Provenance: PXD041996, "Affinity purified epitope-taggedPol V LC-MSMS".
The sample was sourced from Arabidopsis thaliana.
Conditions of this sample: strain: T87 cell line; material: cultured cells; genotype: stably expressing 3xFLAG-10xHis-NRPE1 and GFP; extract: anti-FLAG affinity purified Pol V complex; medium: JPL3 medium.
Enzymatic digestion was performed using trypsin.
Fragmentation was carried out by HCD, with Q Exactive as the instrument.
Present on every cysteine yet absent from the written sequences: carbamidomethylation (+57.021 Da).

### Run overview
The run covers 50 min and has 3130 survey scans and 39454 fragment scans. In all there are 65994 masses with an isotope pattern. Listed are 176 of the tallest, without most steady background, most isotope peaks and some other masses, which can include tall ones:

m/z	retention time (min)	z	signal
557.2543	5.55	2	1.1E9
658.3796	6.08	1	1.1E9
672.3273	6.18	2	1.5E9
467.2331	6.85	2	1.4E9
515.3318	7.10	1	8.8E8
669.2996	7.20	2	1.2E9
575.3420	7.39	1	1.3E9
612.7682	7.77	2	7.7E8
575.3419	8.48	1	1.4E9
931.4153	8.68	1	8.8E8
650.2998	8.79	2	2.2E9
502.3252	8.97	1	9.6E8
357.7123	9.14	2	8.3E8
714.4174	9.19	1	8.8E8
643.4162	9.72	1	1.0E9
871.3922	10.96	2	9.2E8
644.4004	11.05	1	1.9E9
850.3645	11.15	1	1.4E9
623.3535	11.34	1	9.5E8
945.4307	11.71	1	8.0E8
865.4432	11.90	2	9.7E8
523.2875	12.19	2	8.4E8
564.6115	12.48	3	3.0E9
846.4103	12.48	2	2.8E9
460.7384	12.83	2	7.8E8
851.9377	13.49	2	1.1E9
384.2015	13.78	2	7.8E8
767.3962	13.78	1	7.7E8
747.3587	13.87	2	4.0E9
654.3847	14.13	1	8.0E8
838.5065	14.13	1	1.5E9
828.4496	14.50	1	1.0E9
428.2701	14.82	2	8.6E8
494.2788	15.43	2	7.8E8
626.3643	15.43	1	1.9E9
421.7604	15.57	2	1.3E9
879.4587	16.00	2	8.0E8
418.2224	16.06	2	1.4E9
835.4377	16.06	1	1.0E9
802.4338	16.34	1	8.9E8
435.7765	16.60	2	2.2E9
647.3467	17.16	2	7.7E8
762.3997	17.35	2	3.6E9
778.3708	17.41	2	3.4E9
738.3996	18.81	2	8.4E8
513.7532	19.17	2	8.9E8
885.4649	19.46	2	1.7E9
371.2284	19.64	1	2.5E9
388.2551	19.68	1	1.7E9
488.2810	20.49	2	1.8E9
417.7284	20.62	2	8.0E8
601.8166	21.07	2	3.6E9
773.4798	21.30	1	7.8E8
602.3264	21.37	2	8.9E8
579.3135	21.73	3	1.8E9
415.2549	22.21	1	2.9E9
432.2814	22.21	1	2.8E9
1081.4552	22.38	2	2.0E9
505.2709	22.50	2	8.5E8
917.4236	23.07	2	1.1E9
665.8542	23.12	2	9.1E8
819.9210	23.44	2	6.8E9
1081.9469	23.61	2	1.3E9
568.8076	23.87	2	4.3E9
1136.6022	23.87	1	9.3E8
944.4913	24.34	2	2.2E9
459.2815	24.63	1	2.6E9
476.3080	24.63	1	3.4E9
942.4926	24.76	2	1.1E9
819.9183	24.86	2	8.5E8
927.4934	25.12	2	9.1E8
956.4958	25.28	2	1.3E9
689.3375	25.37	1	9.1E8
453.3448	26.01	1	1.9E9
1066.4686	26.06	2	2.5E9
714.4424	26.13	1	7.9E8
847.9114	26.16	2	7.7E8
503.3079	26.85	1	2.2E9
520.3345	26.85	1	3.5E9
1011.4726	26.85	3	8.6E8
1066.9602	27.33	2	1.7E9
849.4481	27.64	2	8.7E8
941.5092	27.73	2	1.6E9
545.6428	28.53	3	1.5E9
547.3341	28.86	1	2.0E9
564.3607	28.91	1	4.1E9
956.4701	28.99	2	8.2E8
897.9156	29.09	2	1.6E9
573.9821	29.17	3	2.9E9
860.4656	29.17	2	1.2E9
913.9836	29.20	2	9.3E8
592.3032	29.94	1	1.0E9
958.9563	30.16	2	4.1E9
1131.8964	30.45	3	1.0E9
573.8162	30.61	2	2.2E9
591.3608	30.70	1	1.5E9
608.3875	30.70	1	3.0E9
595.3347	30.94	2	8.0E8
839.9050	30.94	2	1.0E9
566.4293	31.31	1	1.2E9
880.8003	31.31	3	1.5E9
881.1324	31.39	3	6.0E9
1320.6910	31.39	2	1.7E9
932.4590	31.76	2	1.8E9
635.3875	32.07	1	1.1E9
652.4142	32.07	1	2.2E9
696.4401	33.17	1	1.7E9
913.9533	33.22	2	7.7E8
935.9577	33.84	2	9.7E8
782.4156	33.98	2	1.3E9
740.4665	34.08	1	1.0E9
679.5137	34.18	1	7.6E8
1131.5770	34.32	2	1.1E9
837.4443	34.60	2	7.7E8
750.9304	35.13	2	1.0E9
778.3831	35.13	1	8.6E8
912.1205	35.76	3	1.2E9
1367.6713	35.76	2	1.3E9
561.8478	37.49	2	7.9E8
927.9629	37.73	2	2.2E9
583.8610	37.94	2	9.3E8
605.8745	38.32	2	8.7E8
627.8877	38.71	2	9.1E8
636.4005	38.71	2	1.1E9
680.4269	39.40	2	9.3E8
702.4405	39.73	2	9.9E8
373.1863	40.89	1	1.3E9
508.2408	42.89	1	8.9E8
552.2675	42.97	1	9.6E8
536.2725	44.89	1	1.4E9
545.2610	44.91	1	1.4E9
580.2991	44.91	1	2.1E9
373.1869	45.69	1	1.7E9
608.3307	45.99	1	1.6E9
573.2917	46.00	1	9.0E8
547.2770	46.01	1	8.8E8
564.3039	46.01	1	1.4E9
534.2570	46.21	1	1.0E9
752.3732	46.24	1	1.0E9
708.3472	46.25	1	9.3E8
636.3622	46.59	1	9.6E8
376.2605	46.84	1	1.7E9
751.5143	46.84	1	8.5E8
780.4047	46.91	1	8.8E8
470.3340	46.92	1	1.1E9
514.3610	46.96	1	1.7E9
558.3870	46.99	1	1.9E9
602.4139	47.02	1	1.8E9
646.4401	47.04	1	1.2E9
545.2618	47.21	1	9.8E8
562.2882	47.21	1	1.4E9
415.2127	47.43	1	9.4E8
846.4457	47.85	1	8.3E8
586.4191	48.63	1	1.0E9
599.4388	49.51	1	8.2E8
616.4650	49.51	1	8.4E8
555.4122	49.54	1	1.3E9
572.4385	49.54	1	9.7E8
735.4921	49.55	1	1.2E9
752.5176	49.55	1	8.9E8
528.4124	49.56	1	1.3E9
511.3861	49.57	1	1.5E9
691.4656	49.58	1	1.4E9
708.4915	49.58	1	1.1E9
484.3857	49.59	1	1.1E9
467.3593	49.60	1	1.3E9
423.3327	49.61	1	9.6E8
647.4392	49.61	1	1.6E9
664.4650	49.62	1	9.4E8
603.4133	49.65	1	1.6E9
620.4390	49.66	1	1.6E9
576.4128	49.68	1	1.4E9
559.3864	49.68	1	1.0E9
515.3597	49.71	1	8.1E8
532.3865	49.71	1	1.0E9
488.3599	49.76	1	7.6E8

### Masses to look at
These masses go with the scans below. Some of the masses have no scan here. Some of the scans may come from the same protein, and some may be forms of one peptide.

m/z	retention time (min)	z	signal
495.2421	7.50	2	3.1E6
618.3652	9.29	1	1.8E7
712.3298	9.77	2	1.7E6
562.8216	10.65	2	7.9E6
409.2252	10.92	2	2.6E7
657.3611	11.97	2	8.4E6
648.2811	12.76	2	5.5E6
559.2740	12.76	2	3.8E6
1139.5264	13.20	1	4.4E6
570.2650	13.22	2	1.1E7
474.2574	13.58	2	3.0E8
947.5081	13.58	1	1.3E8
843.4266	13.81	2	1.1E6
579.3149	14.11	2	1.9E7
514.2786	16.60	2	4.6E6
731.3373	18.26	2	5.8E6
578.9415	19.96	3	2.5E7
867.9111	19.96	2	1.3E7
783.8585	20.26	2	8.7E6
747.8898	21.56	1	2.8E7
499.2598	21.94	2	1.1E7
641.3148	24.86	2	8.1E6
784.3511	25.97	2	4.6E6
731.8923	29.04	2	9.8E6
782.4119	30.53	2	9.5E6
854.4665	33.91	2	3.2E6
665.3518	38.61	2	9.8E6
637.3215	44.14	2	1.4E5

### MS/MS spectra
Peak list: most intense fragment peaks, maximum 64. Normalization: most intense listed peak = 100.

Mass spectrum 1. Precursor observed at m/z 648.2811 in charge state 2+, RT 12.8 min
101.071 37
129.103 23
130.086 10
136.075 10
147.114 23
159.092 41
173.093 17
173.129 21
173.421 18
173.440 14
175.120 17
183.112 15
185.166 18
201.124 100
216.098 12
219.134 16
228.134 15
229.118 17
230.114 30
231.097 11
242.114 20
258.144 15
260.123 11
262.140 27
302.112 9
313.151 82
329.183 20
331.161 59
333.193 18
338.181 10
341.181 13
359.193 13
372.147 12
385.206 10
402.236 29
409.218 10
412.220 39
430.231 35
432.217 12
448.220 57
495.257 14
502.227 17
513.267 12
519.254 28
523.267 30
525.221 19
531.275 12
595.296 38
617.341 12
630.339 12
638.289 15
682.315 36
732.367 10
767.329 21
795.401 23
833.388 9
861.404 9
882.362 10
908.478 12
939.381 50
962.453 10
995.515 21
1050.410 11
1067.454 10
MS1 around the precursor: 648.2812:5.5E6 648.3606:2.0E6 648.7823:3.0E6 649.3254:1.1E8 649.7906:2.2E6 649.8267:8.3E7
Peak labels:
175.12: y1+
338.18: y2+
409.22: y3+
523.27: y4+
638.29: y5+
767.33: y6+
882.36: y7+
939.38: y8+
1067.45: y9+
229.12: b2+
1050.41: y9-NH3+
525.22: y9-H2O++
201.12: a2+
329.18: a3+
101.07: immonium Q
136.08: immonium Y
Top candidate: DLQGDEDNAYR
Conf.: 0.99
Alternative assignments: none
From: Small ribosomal subunit protein eS1z (RPS3AA, Q9CAV0)

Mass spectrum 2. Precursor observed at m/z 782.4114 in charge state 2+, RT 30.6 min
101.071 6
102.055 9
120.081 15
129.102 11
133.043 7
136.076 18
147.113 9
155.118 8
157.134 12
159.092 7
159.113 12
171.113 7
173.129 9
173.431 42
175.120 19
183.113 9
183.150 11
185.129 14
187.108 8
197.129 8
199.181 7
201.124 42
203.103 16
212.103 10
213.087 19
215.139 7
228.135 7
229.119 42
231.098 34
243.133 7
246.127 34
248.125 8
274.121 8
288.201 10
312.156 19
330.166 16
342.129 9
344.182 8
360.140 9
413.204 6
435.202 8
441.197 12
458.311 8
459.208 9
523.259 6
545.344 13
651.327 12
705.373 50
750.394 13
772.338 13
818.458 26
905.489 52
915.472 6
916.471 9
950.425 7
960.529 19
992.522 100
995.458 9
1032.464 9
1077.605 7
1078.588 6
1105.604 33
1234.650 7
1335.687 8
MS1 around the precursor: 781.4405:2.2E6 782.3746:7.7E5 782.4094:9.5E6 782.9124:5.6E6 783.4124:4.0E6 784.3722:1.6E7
Peak labels:
175.12: y1+
288.20: y2+
458.31: y4+
545.34: y5+
705.37: y6+
818.46: y7+
905.49: y8+
992.52: y9+
1105.60: y10+
1234.65: y11+
1335.69: y12+
229.12: b2+
330.17: b3+
459.21: b4+
312.16: b3-H2O+
441.20: b4-H2O+
201.12: a2+
171.11: GI internal
203.10: ET-CO internal
213.09: ET-H2O internal
215.14: EL-CO internal
231.10: ET internal
243.13: EL internal
246.13: IC-CO internal
274.12: IC internal
342.13: ETE-H2O internal
344.18: TEL internal
360.14: ETE internal
102.06: immonium E
133.04: immonium C(cam)
Top candidate: VETELSSICSGILR
Conf.: 0.99
Alternative assignments: none
From: 14-3-3-like protein G-BOX factor 14 kappa (GRF8, P48348)

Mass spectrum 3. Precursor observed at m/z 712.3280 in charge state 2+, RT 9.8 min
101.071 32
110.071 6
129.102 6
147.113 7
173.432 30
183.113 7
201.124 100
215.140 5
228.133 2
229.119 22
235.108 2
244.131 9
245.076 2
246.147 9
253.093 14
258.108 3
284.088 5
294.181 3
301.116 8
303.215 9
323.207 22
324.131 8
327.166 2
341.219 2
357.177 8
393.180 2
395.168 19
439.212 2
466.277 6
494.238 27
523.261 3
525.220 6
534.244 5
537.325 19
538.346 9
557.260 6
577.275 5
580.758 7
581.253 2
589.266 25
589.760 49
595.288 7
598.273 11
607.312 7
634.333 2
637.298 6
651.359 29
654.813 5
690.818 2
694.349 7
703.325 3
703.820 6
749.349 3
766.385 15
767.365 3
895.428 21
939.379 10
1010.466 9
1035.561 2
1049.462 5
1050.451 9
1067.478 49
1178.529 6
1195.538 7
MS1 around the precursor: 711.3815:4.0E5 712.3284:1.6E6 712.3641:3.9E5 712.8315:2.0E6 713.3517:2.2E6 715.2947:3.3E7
Compared with scan 1, the neutral mass is about 128.09 Da heavier. The peaks in common include scan 1's b2+. Moved by the same mass: scan 1's y1+ to 303.22 (y2+ here), y2+ to 466.28 (y3+ here), y4+ to 651.36 (y5+ here), y5+ to 766.39 (y6+ here), y6+ to 895.43 (y7+ here).
Peak labels:
147.11: y1+
303.22: y2+
466.28: y3+
651.36: y5+
766.39: y6+
895.43: y7+
1067.48: y9+
534.24: y9++
1195.54: y10+
598.27: y10++
654.81: y11++
229.12: b2+
357.18: b3+
129.10: y1-H2O+
634.33: y5-NH3+
439.21: y7-H2O++
1049.46: y9-H2O+
1050.45: y9-NH3+
589.27: y10-H2O++
589.76: y10-NH3++
201.12: a2+
703.33: precursor-H2O++
703.82: precursor-NH3++
235.11: AY internal
245.08: DE internal
301.12: QGD internal
101.07: immonium Q
Top candidate: DLQGDEDNAYRK
Conf.: 0.99
Alternative assignments: none
From: Small ribosomal subunit protein eS1z (RPS3AA, Q9CAV0)

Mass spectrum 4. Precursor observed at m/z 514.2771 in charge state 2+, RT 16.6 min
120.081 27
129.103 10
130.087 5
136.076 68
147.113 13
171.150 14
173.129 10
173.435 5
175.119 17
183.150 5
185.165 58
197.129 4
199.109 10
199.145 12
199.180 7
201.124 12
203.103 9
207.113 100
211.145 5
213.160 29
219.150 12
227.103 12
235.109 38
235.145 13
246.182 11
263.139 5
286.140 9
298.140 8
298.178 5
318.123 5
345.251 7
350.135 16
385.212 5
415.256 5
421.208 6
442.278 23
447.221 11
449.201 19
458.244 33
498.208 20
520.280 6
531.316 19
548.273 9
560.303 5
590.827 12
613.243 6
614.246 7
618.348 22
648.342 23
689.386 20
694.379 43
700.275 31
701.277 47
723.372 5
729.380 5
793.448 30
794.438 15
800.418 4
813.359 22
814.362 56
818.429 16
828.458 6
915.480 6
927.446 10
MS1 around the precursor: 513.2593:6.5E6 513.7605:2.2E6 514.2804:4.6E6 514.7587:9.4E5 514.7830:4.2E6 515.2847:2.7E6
Peak labels:
147.11: y1+
246.18: y2+
345.25: y3+
531.32: y5+
694.38: y6+
793.45: y7+
235.11: b2+
129.10: y1-H2O+
130.09: y1-NH3+
207.11: a2+
286.14: GEV internal
350.14: YGE internal
385.21: GEVV internal
449.20: VYGE internal
136.08: immonium Y
Top candidate: AYVYGEVVK
Conf.: 0.99
Alternative assignments: none
From: Nuclear pore complex protein NUP93A (NUP93A, O22224)

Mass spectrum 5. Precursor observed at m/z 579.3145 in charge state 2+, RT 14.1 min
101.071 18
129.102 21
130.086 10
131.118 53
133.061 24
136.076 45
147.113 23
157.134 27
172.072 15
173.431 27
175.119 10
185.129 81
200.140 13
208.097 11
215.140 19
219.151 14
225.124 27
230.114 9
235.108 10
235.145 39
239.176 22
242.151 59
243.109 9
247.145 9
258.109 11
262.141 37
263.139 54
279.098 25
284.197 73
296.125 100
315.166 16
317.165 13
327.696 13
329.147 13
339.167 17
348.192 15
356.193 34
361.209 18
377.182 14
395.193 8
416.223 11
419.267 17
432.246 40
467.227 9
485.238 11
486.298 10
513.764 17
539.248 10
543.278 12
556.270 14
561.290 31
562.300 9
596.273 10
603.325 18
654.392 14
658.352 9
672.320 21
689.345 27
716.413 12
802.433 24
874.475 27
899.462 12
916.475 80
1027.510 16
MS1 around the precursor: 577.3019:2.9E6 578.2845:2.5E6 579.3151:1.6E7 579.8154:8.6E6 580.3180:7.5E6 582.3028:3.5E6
Peak labels:
147.11: y1+
262.14: y2+
361.21: y3+
432.25: y4+
561.29: y5+
689.35: y6+
802.43: y7+
916.48: y8+
242.15: b2+
356.19: b3+
129.10: y1-H2O+
130.09: y1-NH3+
543.28: y5-H2O+
672.32: y6-NH3+
1027.51: y9-NH3+
513.76: y9-H2O++
225.12: b2-NH3+
339.17: b3-NH3+
329.15: QEA internal
485.24: NLQE internal
101.07: immonium Q
Top candidate: IQNLQEAVDK
Conf.: 0.99
Alternative assignments: none
From: BAG family molecular chaperone regulator 4 (BAG4, Q8RX71)

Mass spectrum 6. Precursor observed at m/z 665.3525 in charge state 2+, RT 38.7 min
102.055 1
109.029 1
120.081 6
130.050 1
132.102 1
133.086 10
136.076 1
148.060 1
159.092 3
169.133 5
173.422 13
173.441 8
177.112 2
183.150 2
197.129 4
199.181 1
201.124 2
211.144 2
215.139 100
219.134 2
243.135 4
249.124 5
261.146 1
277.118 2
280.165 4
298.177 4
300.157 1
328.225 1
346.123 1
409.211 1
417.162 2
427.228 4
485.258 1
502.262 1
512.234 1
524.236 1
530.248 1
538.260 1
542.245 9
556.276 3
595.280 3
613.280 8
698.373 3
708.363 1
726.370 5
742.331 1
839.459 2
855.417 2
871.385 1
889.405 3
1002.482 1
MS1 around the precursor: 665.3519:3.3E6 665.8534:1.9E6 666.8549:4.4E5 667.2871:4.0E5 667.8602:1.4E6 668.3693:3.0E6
Peak labels:
215.14: y2+
328.23: y3+
277.12: b2+
889.41: b8+
1002.48: b9+
197.13: y2-H2O+
839.46: y8-H2O+
556.28: b5-H2O+
871.39: b8-H2O+
102.06: a1+
249.12: a2+
183.15: LP-CO internal
201.12: VT internal
211.14: LP internal
280.17: PVT-H2O internal
298.18: PVT internal
300.16: DAL internal
346.12: TED internal
417.16: TEDA internal
542.25: PVTED internal
120.08: immonium F
Top candidate: EFPVTEDALLPV
Conf.: 0.70
Alternative assignments: none
From: Large ribosomal subunit protein uL3m (RPL3B, Q9LRN8), if the peptide is right

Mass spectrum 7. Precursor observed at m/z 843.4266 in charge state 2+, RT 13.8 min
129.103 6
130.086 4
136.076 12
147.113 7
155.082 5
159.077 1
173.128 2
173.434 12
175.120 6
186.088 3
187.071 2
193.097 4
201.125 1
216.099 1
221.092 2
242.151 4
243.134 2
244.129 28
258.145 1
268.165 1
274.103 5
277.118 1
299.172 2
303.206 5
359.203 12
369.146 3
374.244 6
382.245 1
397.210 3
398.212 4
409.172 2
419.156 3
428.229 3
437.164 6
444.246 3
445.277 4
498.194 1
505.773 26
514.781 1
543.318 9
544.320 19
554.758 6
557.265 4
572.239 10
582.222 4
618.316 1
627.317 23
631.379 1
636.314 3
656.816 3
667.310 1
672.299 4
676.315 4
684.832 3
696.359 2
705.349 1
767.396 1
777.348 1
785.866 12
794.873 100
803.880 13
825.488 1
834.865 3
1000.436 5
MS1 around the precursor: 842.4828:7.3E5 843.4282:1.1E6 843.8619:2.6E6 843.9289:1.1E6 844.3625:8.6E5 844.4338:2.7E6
Peak labels:
147.11: y1+
303.21: y3+
374.24: y4+
445.28: y5+
557.27: b5+
672.30: b6+
1000.44: b9+
656.82: b12++
130.09: y1-NH3+
129.10: a2+
258.15: a3+
Top candidate: GVERDDAEQLQAAGVK
Conf.: 0.90
Alternative assignments: none
From: BAG family molecular chaperone regulator 4 (BAG4, Q8RX71)

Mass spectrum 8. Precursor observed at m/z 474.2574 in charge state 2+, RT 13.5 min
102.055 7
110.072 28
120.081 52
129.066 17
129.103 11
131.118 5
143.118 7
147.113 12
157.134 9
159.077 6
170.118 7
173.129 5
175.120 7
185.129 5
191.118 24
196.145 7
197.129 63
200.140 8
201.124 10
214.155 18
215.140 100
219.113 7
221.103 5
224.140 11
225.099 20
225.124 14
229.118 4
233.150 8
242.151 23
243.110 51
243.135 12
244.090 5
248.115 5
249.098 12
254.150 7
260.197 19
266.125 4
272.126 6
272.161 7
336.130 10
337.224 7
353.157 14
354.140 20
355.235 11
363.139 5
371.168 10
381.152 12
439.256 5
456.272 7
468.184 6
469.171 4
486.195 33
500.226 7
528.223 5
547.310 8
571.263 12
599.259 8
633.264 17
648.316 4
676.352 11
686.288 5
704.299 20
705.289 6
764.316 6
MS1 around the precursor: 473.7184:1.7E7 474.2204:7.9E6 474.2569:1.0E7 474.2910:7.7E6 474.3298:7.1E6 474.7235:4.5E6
Peak labels:
147.11: y1+
260.20: y2+
547.31: y5+
676.35: y6+
159.08: b2+
272.16: b3+
129.10: y1-H2O+
254.15: b3-H2O+
102.06: immonium E
Top candidate: TGLEASELK
Conf.: 0.90
Alternative assignments: none
From: BAG family molecular chaperone regulator 4 (BAG4, Q8RX71)

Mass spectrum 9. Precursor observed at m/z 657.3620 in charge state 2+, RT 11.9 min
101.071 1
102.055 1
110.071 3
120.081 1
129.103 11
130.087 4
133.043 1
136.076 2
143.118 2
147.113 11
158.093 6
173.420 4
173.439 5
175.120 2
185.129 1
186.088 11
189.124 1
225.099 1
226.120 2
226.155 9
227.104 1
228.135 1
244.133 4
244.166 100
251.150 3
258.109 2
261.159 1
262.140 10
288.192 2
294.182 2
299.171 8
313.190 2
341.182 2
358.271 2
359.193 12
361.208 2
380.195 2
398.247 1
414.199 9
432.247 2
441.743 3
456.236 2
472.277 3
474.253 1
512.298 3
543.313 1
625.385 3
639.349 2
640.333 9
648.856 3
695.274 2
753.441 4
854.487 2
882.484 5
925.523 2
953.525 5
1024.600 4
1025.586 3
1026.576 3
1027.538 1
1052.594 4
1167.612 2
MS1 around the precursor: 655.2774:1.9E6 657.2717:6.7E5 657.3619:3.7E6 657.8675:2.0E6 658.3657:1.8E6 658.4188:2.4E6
Against scan 5, the neutral mass is about 156.10 Da heavier. The peaks in common include scan 5's y1+, y2+, y3+ and y4+. Moved by the same mass: that scan's b2+ to 398.25 (b3+ here), b3+ to 512.30 (b4+ here).
Peak labels:
147.11: y1+
262.14: y2+
361.21: y3+
432.25: y4+
398.25: b3+
512.30: b4+
625.39: b5+
313.19: b5++
753.44: b6+
882.48: b7+
441.74: b7++
953.53: b8+
1052.59: b9+
1167.61: b10+
129.10: y1-H2O+
130.09: y1-NH3+
244.13: y2-H2O+
854.49: a7+
925.52: a8+
648.86: precursor-NH3++
101.07: immonium Q
102.06: immonium E
Top candidate: RIQNLQEAVDK
Conf.: 0.99
Alternative assignments: none
From: BAG family molecular chaperone regulator 4 (BAG4, Q8RX71)

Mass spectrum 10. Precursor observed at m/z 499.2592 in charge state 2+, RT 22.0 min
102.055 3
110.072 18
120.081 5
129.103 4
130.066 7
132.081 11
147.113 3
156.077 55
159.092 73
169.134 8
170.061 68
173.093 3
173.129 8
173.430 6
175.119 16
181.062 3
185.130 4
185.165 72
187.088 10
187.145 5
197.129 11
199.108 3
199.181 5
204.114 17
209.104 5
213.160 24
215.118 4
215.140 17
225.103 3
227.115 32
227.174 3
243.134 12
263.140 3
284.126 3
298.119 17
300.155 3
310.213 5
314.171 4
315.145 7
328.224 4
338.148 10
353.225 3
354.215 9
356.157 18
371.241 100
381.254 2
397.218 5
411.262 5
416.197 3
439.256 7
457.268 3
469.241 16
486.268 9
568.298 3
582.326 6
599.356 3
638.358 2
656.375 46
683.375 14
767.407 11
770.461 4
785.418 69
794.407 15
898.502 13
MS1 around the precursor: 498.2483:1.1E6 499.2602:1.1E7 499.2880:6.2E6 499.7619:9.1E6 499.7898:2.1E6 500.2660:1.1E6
Peak labels:
156.08: y1+
227.12: y2+
356.16: y3+
469.24: y4+
582.33: y5+
683.38: y6+
315.15: b2+
416.20: b3+
209.10: y2-H2O+
338.15: y3-H2O+
794.41: y7-NH3+
397.22: y7-H2O++
298.12: b2-NH3+
310.21: TLI-H2O internal
314.17: IEA internal
328.22: TLI internal
457.27: TLIE internal
102.06: immonium E
110.07: immonium H
159.09: immonium W
Top candidate: WQTLIEAH
Conf.: 0.99
Alternative assignments: none
From: Small ribosomal subunit protein eS1z (RPS3AA, Q9CAV0) (or a close relative)

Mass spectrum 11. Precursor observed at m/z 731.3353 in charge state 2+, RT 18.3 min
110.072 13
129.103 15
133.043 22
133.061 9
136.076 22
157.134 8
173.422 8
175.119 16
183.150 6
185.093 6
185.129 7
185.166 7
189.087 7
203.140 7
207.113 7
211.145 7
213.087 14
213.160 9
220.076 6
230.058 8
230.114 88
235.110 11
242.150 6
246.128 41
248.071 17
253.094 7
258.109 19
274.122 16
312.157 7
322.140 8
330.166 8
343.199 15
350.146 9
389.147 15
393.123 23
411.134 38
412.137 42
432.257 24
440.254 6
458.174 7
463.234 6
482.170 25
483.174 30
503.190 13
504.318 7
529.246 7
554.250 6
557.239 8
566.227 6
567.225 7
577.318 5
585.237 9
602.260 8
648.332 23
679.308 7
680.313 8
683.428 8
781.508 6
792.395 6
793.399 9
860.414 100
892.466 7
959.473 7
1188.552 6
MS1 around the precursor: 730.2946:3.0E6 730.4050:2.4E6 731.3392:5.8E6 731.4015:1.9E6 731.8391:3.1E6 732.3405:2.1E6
Peak labels:
175.12: y1+
432.26: y4+
648.33: y6+
860.41: y8+
959.47: y9+
1188.55: y11+
274.12: b2+
389.15: b3+
503.19: b4+
602.26: b5+
585.24: b5-NH3+
133.04: a1+
246.13: a2+
312.16: VPD internal
Top candidate: CLDNVPDTDGSIR
Conf.: 0.99
Alternative assignments: none
From: Nuclear pore complex protein NUP93A (NUP93A, O22224)

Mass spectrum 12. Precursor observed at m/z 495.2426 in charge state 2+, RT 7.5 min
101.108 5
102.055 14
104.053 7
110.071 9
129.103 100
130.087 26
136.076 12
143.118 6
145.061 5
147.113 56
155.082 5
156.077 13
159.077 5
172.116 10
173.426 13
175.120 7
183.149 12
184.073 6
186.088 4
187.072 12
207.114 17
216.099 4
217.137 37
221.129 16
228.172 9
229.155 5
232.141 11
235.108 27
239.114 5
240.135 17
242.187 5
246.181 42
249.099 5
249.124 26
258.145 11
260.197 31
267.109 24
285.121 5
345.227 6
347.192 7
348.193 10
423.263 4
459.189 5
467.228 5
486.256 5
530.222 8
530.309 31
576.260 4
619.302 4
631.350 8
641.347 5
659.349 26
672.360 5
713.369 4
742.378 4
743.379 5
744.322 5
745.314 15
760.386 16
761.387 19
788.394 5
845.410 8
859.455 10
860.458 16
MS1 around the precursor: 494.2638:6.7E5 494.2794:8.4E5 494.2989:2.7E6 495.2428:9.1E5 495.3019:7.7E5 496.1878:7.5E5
Peak labels:
175.12: y1+
232.14: y2+
345.23: y3+
530.31: y5+
659.35: y6+
788.39: y7+
845.41: y8+
145.06: b2+
641.35: y6-H2O+
184.07: b3-H2O+
102.06: immonium E
Top candidate: GSGEEGQLGR
Conf.: 0.90
Alternative assignments: none
From: Nuclear pore complex protein NUP93A (NUP93A, O22224)

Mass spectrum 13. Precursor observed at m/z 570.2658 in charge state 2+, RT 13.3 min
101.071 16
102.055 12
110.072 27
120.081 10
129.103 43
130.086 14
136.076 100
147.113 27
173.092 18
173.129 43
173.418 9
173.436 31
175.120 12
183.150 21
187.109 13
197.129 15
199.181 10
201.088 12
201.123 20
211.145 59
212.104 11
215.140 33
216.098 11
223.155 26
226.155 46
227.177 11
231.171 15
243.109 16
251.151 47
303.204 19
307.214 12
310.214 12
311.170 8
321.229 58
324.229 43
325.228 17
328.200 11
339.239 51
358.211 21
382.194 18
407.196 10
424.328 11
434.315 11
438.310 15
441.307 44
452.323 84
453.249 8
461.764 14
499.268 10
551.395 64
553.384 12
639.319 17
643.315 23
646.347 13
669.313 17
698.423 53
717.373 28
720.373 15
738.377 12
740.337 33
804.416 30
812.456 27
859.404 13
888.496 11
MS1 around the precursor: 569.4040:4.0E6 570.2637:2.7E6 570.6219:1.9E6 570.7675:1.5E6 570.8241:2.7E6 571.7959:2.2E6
Peak labels:
147.11: y1+
303.20: y3+
646.35: y6+
717.37: y7+
804.42: y8+
129.10: y1-H2O+
130.09: y1-NH3+
102.06: immonium E
136.08: immonium Y
Top candidate: GDYSAEDVGVK
Conf.: 0.85
Alternative assignments: none
From: Small ribosomal subunit protein eS1z (RPS3AA, Q9CAV0)

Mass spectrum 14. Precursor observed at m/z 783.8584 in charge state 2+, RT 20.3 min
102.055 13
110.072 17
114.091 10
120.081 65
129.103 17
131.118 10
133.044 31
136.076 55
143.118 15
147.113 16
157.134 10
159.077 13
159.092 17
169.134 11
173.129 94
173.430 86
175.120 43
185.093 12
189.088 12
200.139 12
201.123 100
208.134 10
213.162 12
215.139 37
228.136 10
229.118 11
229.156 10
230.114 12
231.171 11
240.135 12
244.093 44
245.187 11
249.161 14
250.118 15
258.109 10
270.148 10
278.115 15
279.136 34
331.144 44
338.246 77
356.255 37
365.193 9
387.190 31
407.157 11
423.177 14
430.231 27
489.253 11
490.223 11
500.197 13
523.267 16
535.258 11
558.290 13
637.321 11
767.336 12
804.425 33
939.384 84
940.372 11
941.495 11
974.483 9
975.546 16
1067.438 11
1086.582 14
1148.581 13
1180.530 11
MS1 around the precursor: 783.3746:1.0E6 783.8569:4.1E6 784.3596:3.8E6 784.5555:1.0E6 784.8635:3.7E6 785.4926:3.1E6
Relative to scan 1, the neutral mass is about 271.15 Da heavier. The peaks in common include scan 1's y1+, y4+, y6+, y8+ and y9+.
Peak labels:
175.12: y1+
523.27: y4+
767.34: y6+
939.38: y8+
1067.44: y9+
1180.53: y10+
201.12: b2+
387.19: b4+
173.13: a2+
102.06: immonium E
136.08: immonium Y
Top candidate: SLADLQGDEDNAYR
Conf.: 0.99
Alternative assignments: none
From: Small ribosomal subunit protein eS1z (RPS3AA, Q9CAV0)

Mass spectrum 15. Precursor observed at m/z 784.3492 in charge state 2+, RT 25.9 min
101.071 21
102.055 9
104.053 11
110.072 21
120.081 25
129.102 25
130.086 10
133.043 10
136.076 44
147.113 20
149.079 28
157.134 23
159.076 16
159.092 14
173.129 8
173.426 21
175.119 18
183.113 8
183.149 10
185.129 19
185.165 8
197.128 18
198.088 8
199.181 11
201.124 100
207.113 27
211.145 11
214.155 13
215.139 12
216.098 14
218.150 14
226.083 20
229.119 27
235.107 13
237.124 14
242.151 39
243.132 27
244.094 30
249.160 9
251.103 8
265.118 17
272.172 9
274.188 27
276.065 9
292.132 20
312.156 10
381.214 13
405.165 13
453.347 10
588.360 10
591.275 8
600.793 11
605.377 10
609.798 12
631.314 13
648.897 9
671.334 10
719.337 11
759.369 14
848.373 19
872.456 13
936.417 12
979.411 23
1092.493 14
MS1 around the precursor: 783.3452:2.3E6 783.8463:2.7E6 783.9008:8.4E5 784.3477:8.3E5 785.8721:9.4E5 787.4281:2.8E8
Peak labels:
175.12: y1+
274.19: y2+
591.28: y5+
719.34: y6+
848.37: y7+
979.41: y8+
1092.49: y9+
185.13: b2+
157.13: a2+
101.07: immonium Q
102.06: immonium E
104.05: immonium M
133.04: immonium C(cam)
Top candidate: AIMCLMEQDSDVR
Conf.: 0.99
Alternative assignments: none
From: UDP-glycosyltransferase 71B7 (UGT71B7, Q9LSY5)

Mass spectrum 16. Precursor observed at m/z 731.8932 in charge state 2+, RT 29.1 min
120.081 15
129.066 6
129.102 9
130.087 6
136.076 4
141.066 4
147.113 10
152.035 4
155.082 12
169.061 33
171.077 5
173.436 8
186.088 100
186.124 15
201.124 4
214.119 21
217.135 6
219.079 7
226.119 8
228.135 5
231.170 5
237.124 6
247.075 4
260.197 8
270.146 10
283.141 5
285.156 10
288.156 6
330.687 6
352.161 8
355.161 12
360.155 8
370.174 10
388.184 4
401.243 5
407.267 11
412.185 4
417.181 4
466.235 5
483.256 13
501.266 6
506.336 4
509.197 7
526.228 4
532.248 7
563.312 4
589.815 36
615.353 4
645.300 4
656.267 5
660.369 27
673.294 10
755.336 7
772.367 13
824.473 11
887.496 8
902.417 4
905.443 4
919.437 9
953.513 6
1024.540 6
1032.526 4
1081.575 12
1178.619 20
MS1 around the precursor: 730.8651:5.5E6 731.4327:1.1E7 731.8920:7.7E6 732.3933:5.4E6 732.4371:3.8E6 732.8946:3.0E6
Peak labels:
147.11: y1+
260.20: y2+
407.27: y3+
506.34: y4+
824.47: y7+
953.51: y8+
1024.54: y9+
1081.58: y10+
1178.62: y11+
589.82: y11++
186.09: b2+
285.16: b3+
129.10: y1-H2O+
130.09: y1-NH3+
169.06: b2-NH3+
129.07: GA internal
155.08: PG internal
226.12: PGA internal
228.14: QV internal
355.16: PGAE internal
412.19: PGAEG internal
526.23: PGAEGN internal
120.08: immonium F
Top candidate: GQVPGAEGNFVFIK
Conf.: 0.99
Alternative assignments: none
From: Large ribosomal subunit protein uL3m (RPL3B, Q9LRN8)

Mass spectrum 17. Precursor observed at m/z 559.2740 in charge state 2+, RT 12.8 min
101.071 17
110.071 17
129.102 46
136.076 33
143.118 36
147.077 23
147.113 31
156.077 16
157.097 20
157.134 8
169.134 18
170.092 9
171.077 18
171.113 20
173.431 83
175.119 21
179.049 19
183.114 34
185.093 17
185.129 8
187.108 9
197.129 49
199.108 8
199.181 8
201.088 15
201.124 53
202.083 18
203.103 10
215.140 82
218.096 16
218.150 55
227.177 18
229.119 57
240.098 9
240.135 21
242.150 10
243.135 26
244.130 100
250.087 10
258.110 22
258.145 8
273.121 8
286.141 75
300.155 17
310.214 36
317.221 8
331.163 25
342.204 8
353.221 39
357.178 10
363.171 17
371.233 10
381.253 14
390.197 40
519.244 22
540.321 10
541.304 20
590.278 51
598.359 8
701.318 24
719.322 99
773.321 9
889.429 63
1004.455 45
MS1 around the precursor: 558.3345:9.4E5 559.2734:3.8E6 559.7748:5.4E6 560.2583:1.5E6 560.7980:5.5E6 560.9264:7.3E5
Peak labels:
147.11: y1+
218.15: y2+
390.20: y4+
519.24: y5+
590.28: y6+
719.32: y7+
889.43: y9+
1004.46: y10+
229.12: b2+
286.14: b3+
129.10: y1-H2O+
701.32: y7-H2O+
201.12: a2+
258.15: a3+
240.10: AEG-H2O internal
258.11: AEG internal
300.16: GIE internal
Top candidate: LDGIEAEGDAK
Conf.: 0.99
Alternative assignments: none
From: BAG family molecular chaperone regulator 4 (BAG4, Q8RX71)

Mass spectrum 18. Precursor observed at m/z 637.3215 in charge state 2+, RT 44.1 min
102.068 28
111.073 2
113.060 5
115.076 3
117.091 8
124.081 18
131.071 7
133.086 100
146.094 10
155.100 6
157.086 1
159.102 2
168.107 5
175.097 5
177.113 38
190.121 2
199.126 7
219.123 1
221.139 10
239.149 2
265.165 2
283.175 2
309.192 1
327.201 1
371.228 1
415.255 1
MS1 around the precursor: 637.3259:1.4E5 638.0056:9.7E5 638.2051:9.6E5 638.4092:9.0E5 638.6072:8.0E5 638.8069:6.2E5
Peak labels: no ion series assigned
Top candidate: not identified

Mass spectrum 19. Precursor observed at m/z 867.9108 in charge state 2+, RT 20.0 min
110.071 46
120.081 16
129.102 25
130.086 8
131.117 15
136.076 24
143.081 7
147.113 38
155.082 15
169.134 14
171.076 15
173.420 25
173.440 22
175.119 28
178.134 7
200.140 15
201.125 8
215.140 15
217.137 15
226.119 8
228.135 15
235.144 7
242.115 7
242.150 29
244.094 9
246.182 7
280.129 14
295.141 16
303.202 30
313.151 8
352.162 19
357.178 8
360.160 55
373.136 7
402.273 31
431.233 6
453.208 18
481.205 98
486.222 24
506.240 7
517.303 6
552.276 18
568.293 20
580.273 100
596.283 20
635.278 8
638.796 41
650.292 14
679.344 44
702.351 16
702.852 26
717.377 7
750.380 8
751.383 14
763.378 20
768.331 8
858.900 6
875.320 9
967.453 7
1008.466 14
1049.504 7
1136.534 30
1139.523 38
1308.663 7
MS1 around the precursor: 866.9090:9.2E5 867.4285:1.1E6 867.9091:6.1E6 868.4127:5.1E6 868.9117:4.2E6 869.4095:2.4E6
Relative to scan 13, the neutral mass is about 595.29 Da heavier. Recurring here: scan 13's y1+, y3+ and y7+.
Peak labels:
147.11: y1+
246.18: y2+
303.20: y3+
402.27: y4+
517.30: y5+
717.38: y7+
1139.52: y11+
638.80: y12++
360.16: b3+
596.28: b5+
768.33: b7+
129.10: y1-H2O+
130.09: y1-NH3+
217.14: a2+
568.29: a5+
858.90: precursor-H2O++
352.16: DVH internal
110.07: immonium H
136.08: immonium Y
Top candidate: LMDVHGDYSAEDVGVK
Conf.: 0.99
Alternative assignments: none
From: Small ribosomal subunit protein eS1z (RPS3AA, Q9CAV0)

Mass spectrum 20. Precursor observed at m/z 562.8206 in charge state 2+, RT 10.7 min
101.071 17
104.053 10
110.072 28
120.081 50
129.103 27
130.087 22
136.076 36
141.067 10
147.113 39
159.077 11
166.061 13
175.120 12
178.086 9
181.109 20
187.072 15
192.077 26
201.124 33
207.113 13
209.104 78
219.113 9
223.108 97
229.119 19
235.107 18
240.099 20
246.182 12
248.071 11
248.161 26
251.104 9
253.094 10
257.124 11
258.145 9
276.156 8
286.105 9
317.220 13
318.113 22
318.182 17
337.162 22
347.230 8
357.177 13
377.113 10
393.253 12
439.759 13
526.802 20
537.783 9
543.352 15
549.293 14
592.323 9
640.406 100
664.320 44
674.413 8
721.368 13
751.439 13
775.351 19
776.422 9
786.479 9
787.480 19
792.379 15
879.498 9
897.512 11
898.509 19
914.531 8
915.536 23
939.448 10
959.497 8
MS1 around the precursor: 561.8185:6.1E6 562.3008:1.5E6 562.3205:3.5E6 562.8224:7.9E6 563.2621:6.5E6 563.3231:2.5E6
Peak labels:
147.11: y1+
248.16: y2+
347.23: y3+
543.35: y5+
640.41: y6+
229.12: b2+
357.18: b3+
129.10: y1-H2O+
130.09: y1-NH3+
751.44: y7-NH3+
879.50: y8-NH3+
439.76: y8-H2O++
201.12: a2+
393.25: PPVV internal
101.07: immonium Q
Top candidate: VEQQPPVVTK
Conf.: 0.99
Alternative assignments: none
From: BAG family molecular chaperone regulator 4 (BAG4, Q8RX71)

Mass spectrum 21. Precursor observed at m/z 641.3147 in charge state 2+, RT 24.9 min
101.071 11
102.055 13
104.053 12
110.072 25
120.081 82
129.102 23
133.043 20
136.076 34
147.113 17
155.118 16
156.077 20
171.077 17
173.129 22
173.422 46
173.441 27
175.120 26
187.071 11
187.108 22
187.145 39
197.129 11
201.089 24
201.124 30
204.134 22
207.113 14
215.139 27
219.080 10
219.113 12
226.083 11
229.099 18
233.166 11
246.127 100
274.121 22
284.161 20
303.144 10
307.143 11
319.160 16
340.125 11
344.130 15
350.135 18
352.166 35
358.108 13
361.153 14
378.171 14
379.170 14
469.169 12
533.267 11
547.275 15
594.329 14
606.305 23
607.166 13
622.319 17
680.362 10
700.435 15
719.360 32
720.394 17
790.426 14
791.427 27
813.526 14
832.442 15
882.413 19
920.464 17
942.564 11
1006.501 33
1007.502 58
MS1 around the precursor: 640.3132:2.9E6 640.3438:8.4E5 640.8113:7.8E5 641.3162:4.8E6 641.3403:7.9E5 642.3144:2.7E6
Peak labels:
175.12: y1+
606.31: y5+
790.43: y7+
1006.50: y9+
274.12: b2+
361.15: b3+
133.04: a1+
246.13: a2+
102.06: immonium E
791.43: y7+ 13C
1007.50: y9+ 13C
Top candidate: CLSEAICSLAR at M+2
Conf.: 0.55
Alternative assignments: none
From: Nuclear pore complex protein NUP93A (NUP93A, O22224), if the peptide is right

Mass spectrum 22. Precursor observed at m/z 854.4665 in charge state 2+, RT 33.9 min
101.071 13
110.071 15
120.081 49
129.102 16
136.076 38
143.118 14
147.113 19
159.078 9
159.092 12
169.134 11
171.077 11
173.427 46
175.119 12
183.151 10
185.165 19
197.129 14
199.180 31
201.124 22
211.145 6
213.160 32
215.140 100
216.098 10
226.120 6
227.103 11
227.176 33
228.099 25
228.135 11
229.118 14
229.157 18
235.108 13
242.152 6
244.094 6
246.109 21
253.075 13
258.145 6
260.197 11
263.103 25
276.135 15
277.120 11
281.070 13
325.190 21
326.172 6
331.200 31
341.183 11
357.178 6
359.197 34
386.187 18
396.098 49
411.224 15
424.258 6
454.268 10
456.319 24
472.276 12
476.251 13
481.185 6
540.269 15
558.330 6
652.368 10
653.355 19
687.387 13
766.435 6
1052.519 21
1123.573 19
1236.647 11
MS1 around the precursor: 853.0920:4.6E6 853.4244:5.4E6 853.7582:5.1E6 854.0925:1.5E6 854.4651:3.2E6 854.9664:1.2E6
Peak labels:
147.11: y1+
411.22: y3+
540.27: y4+
653.36: y5+
766.44: y6+
1052.52: y9+
1123.57: y10+
1236.65: y11+
246.11: b3+
359.20: b4+
472.28: b5+
129.10: y1-H2O+
171.08: b2-H2O+
228.10: b3-H2O+
341.18: b4-H2O+
454.27: b5-H2O+
331.20: a4+
242.15: LAG internal
258.15: SGL internal
136.08: immonium Y
Top candidate: TSGLILAGNDILETYK
Conf.: 0.99
Alternative assignments: none
From: Nuclear pore complex protein NUP93A (NUP93A, O22224)

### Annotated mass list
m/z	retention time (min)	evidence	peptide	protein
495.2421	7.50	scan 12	GSGEEGQLGR	NUP93A
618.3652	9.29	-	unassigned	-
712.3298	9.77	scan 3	DLQGDEDNAYRK	RPS3AA
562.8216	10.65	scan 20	VEQQPPVVTK	BAG4
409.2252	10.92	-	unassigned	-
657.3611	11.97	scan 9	RIQNLQEAVDK	BAG4
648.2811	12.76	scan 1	DLQGDEDNAYR	RPS3AA
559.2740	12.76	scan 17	LDGIEAEGDAK	BAG4
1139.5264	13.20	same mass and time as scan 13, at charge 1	GDYSAEDVGVK	RPS3AA
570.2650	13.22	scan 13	GDYSAEDVGVK	RPS3AA
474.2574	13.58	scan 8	TGLEASELK	BAG4
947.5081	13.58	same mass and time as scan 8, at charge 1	TGLEASELK	BAG4
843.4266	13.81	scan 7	GVERDDAEQLQAAGVK	BAG4
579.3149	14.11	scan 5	IQNLQEAVDK	BAG4
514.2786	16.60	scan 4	AYVYGEVVK	NUP93A
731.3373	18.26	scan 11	CLDNVPDTDGSIR	NUP93A
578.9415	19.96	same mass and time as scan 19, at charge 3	LMDVHGDYSAEDVGVK	RPS3AA
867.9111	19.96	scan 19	LMDVHGDYSAEDVGVK	RPS3AA
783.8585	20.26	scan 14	SLADLQGDEDNAYR	RPS3AA
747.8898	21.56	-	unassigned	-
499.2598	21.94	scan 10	WQTLIEAH	RPS3AA (or a close relative)
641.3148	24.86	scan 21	CLSEAICSLAR at M+2 (uncertain)	NUP93A, if the peptide is right
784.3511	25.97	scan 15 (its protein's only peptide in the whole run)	AIMCLMEQDSDVR	UGT71B7 (rests on one peptide)
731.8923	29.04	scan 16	GQVPGAEGNFVFIK	RPL3B
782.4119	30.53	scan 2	VETELSSICSGILR	GRF8
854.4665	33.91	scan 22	TSGLILAGNDILETYK	NUP93A
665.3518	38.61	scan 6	EFPVTEDALLPV (uncertain)	RPL3B, if the peptide is right
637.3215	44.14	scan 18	unassigned	-

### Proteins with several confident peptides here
- Scans 1, 3, 10, 13, 14 and 19: 6 peptides of Small ribosomal subunit protein eS1z (RPS3AA, Q9CAV0). These scans cover residues 69-83, 117-124 and 228-243 of its 262 residues. 1 of the peptides could also come from a close relative.
- Scans 4, 11, 12 and 22: 4 peptides of Nuclear pore complex protein NUP93A (NUP93A, O22224). These scans cover residues 204-212, 642-651, 718-733 and 819-831 of its 861 residues. Scan 21 may belong here too.
- Scans 5, 7, 8, 9, 17 and 20: 6 peptides of BAG family molecular chaperone regulator 4 (BAG4, Q8RX71). These scans cover residues 80-88, 93-108, 124-133, 188-198 and 207-217 of its 269 residues.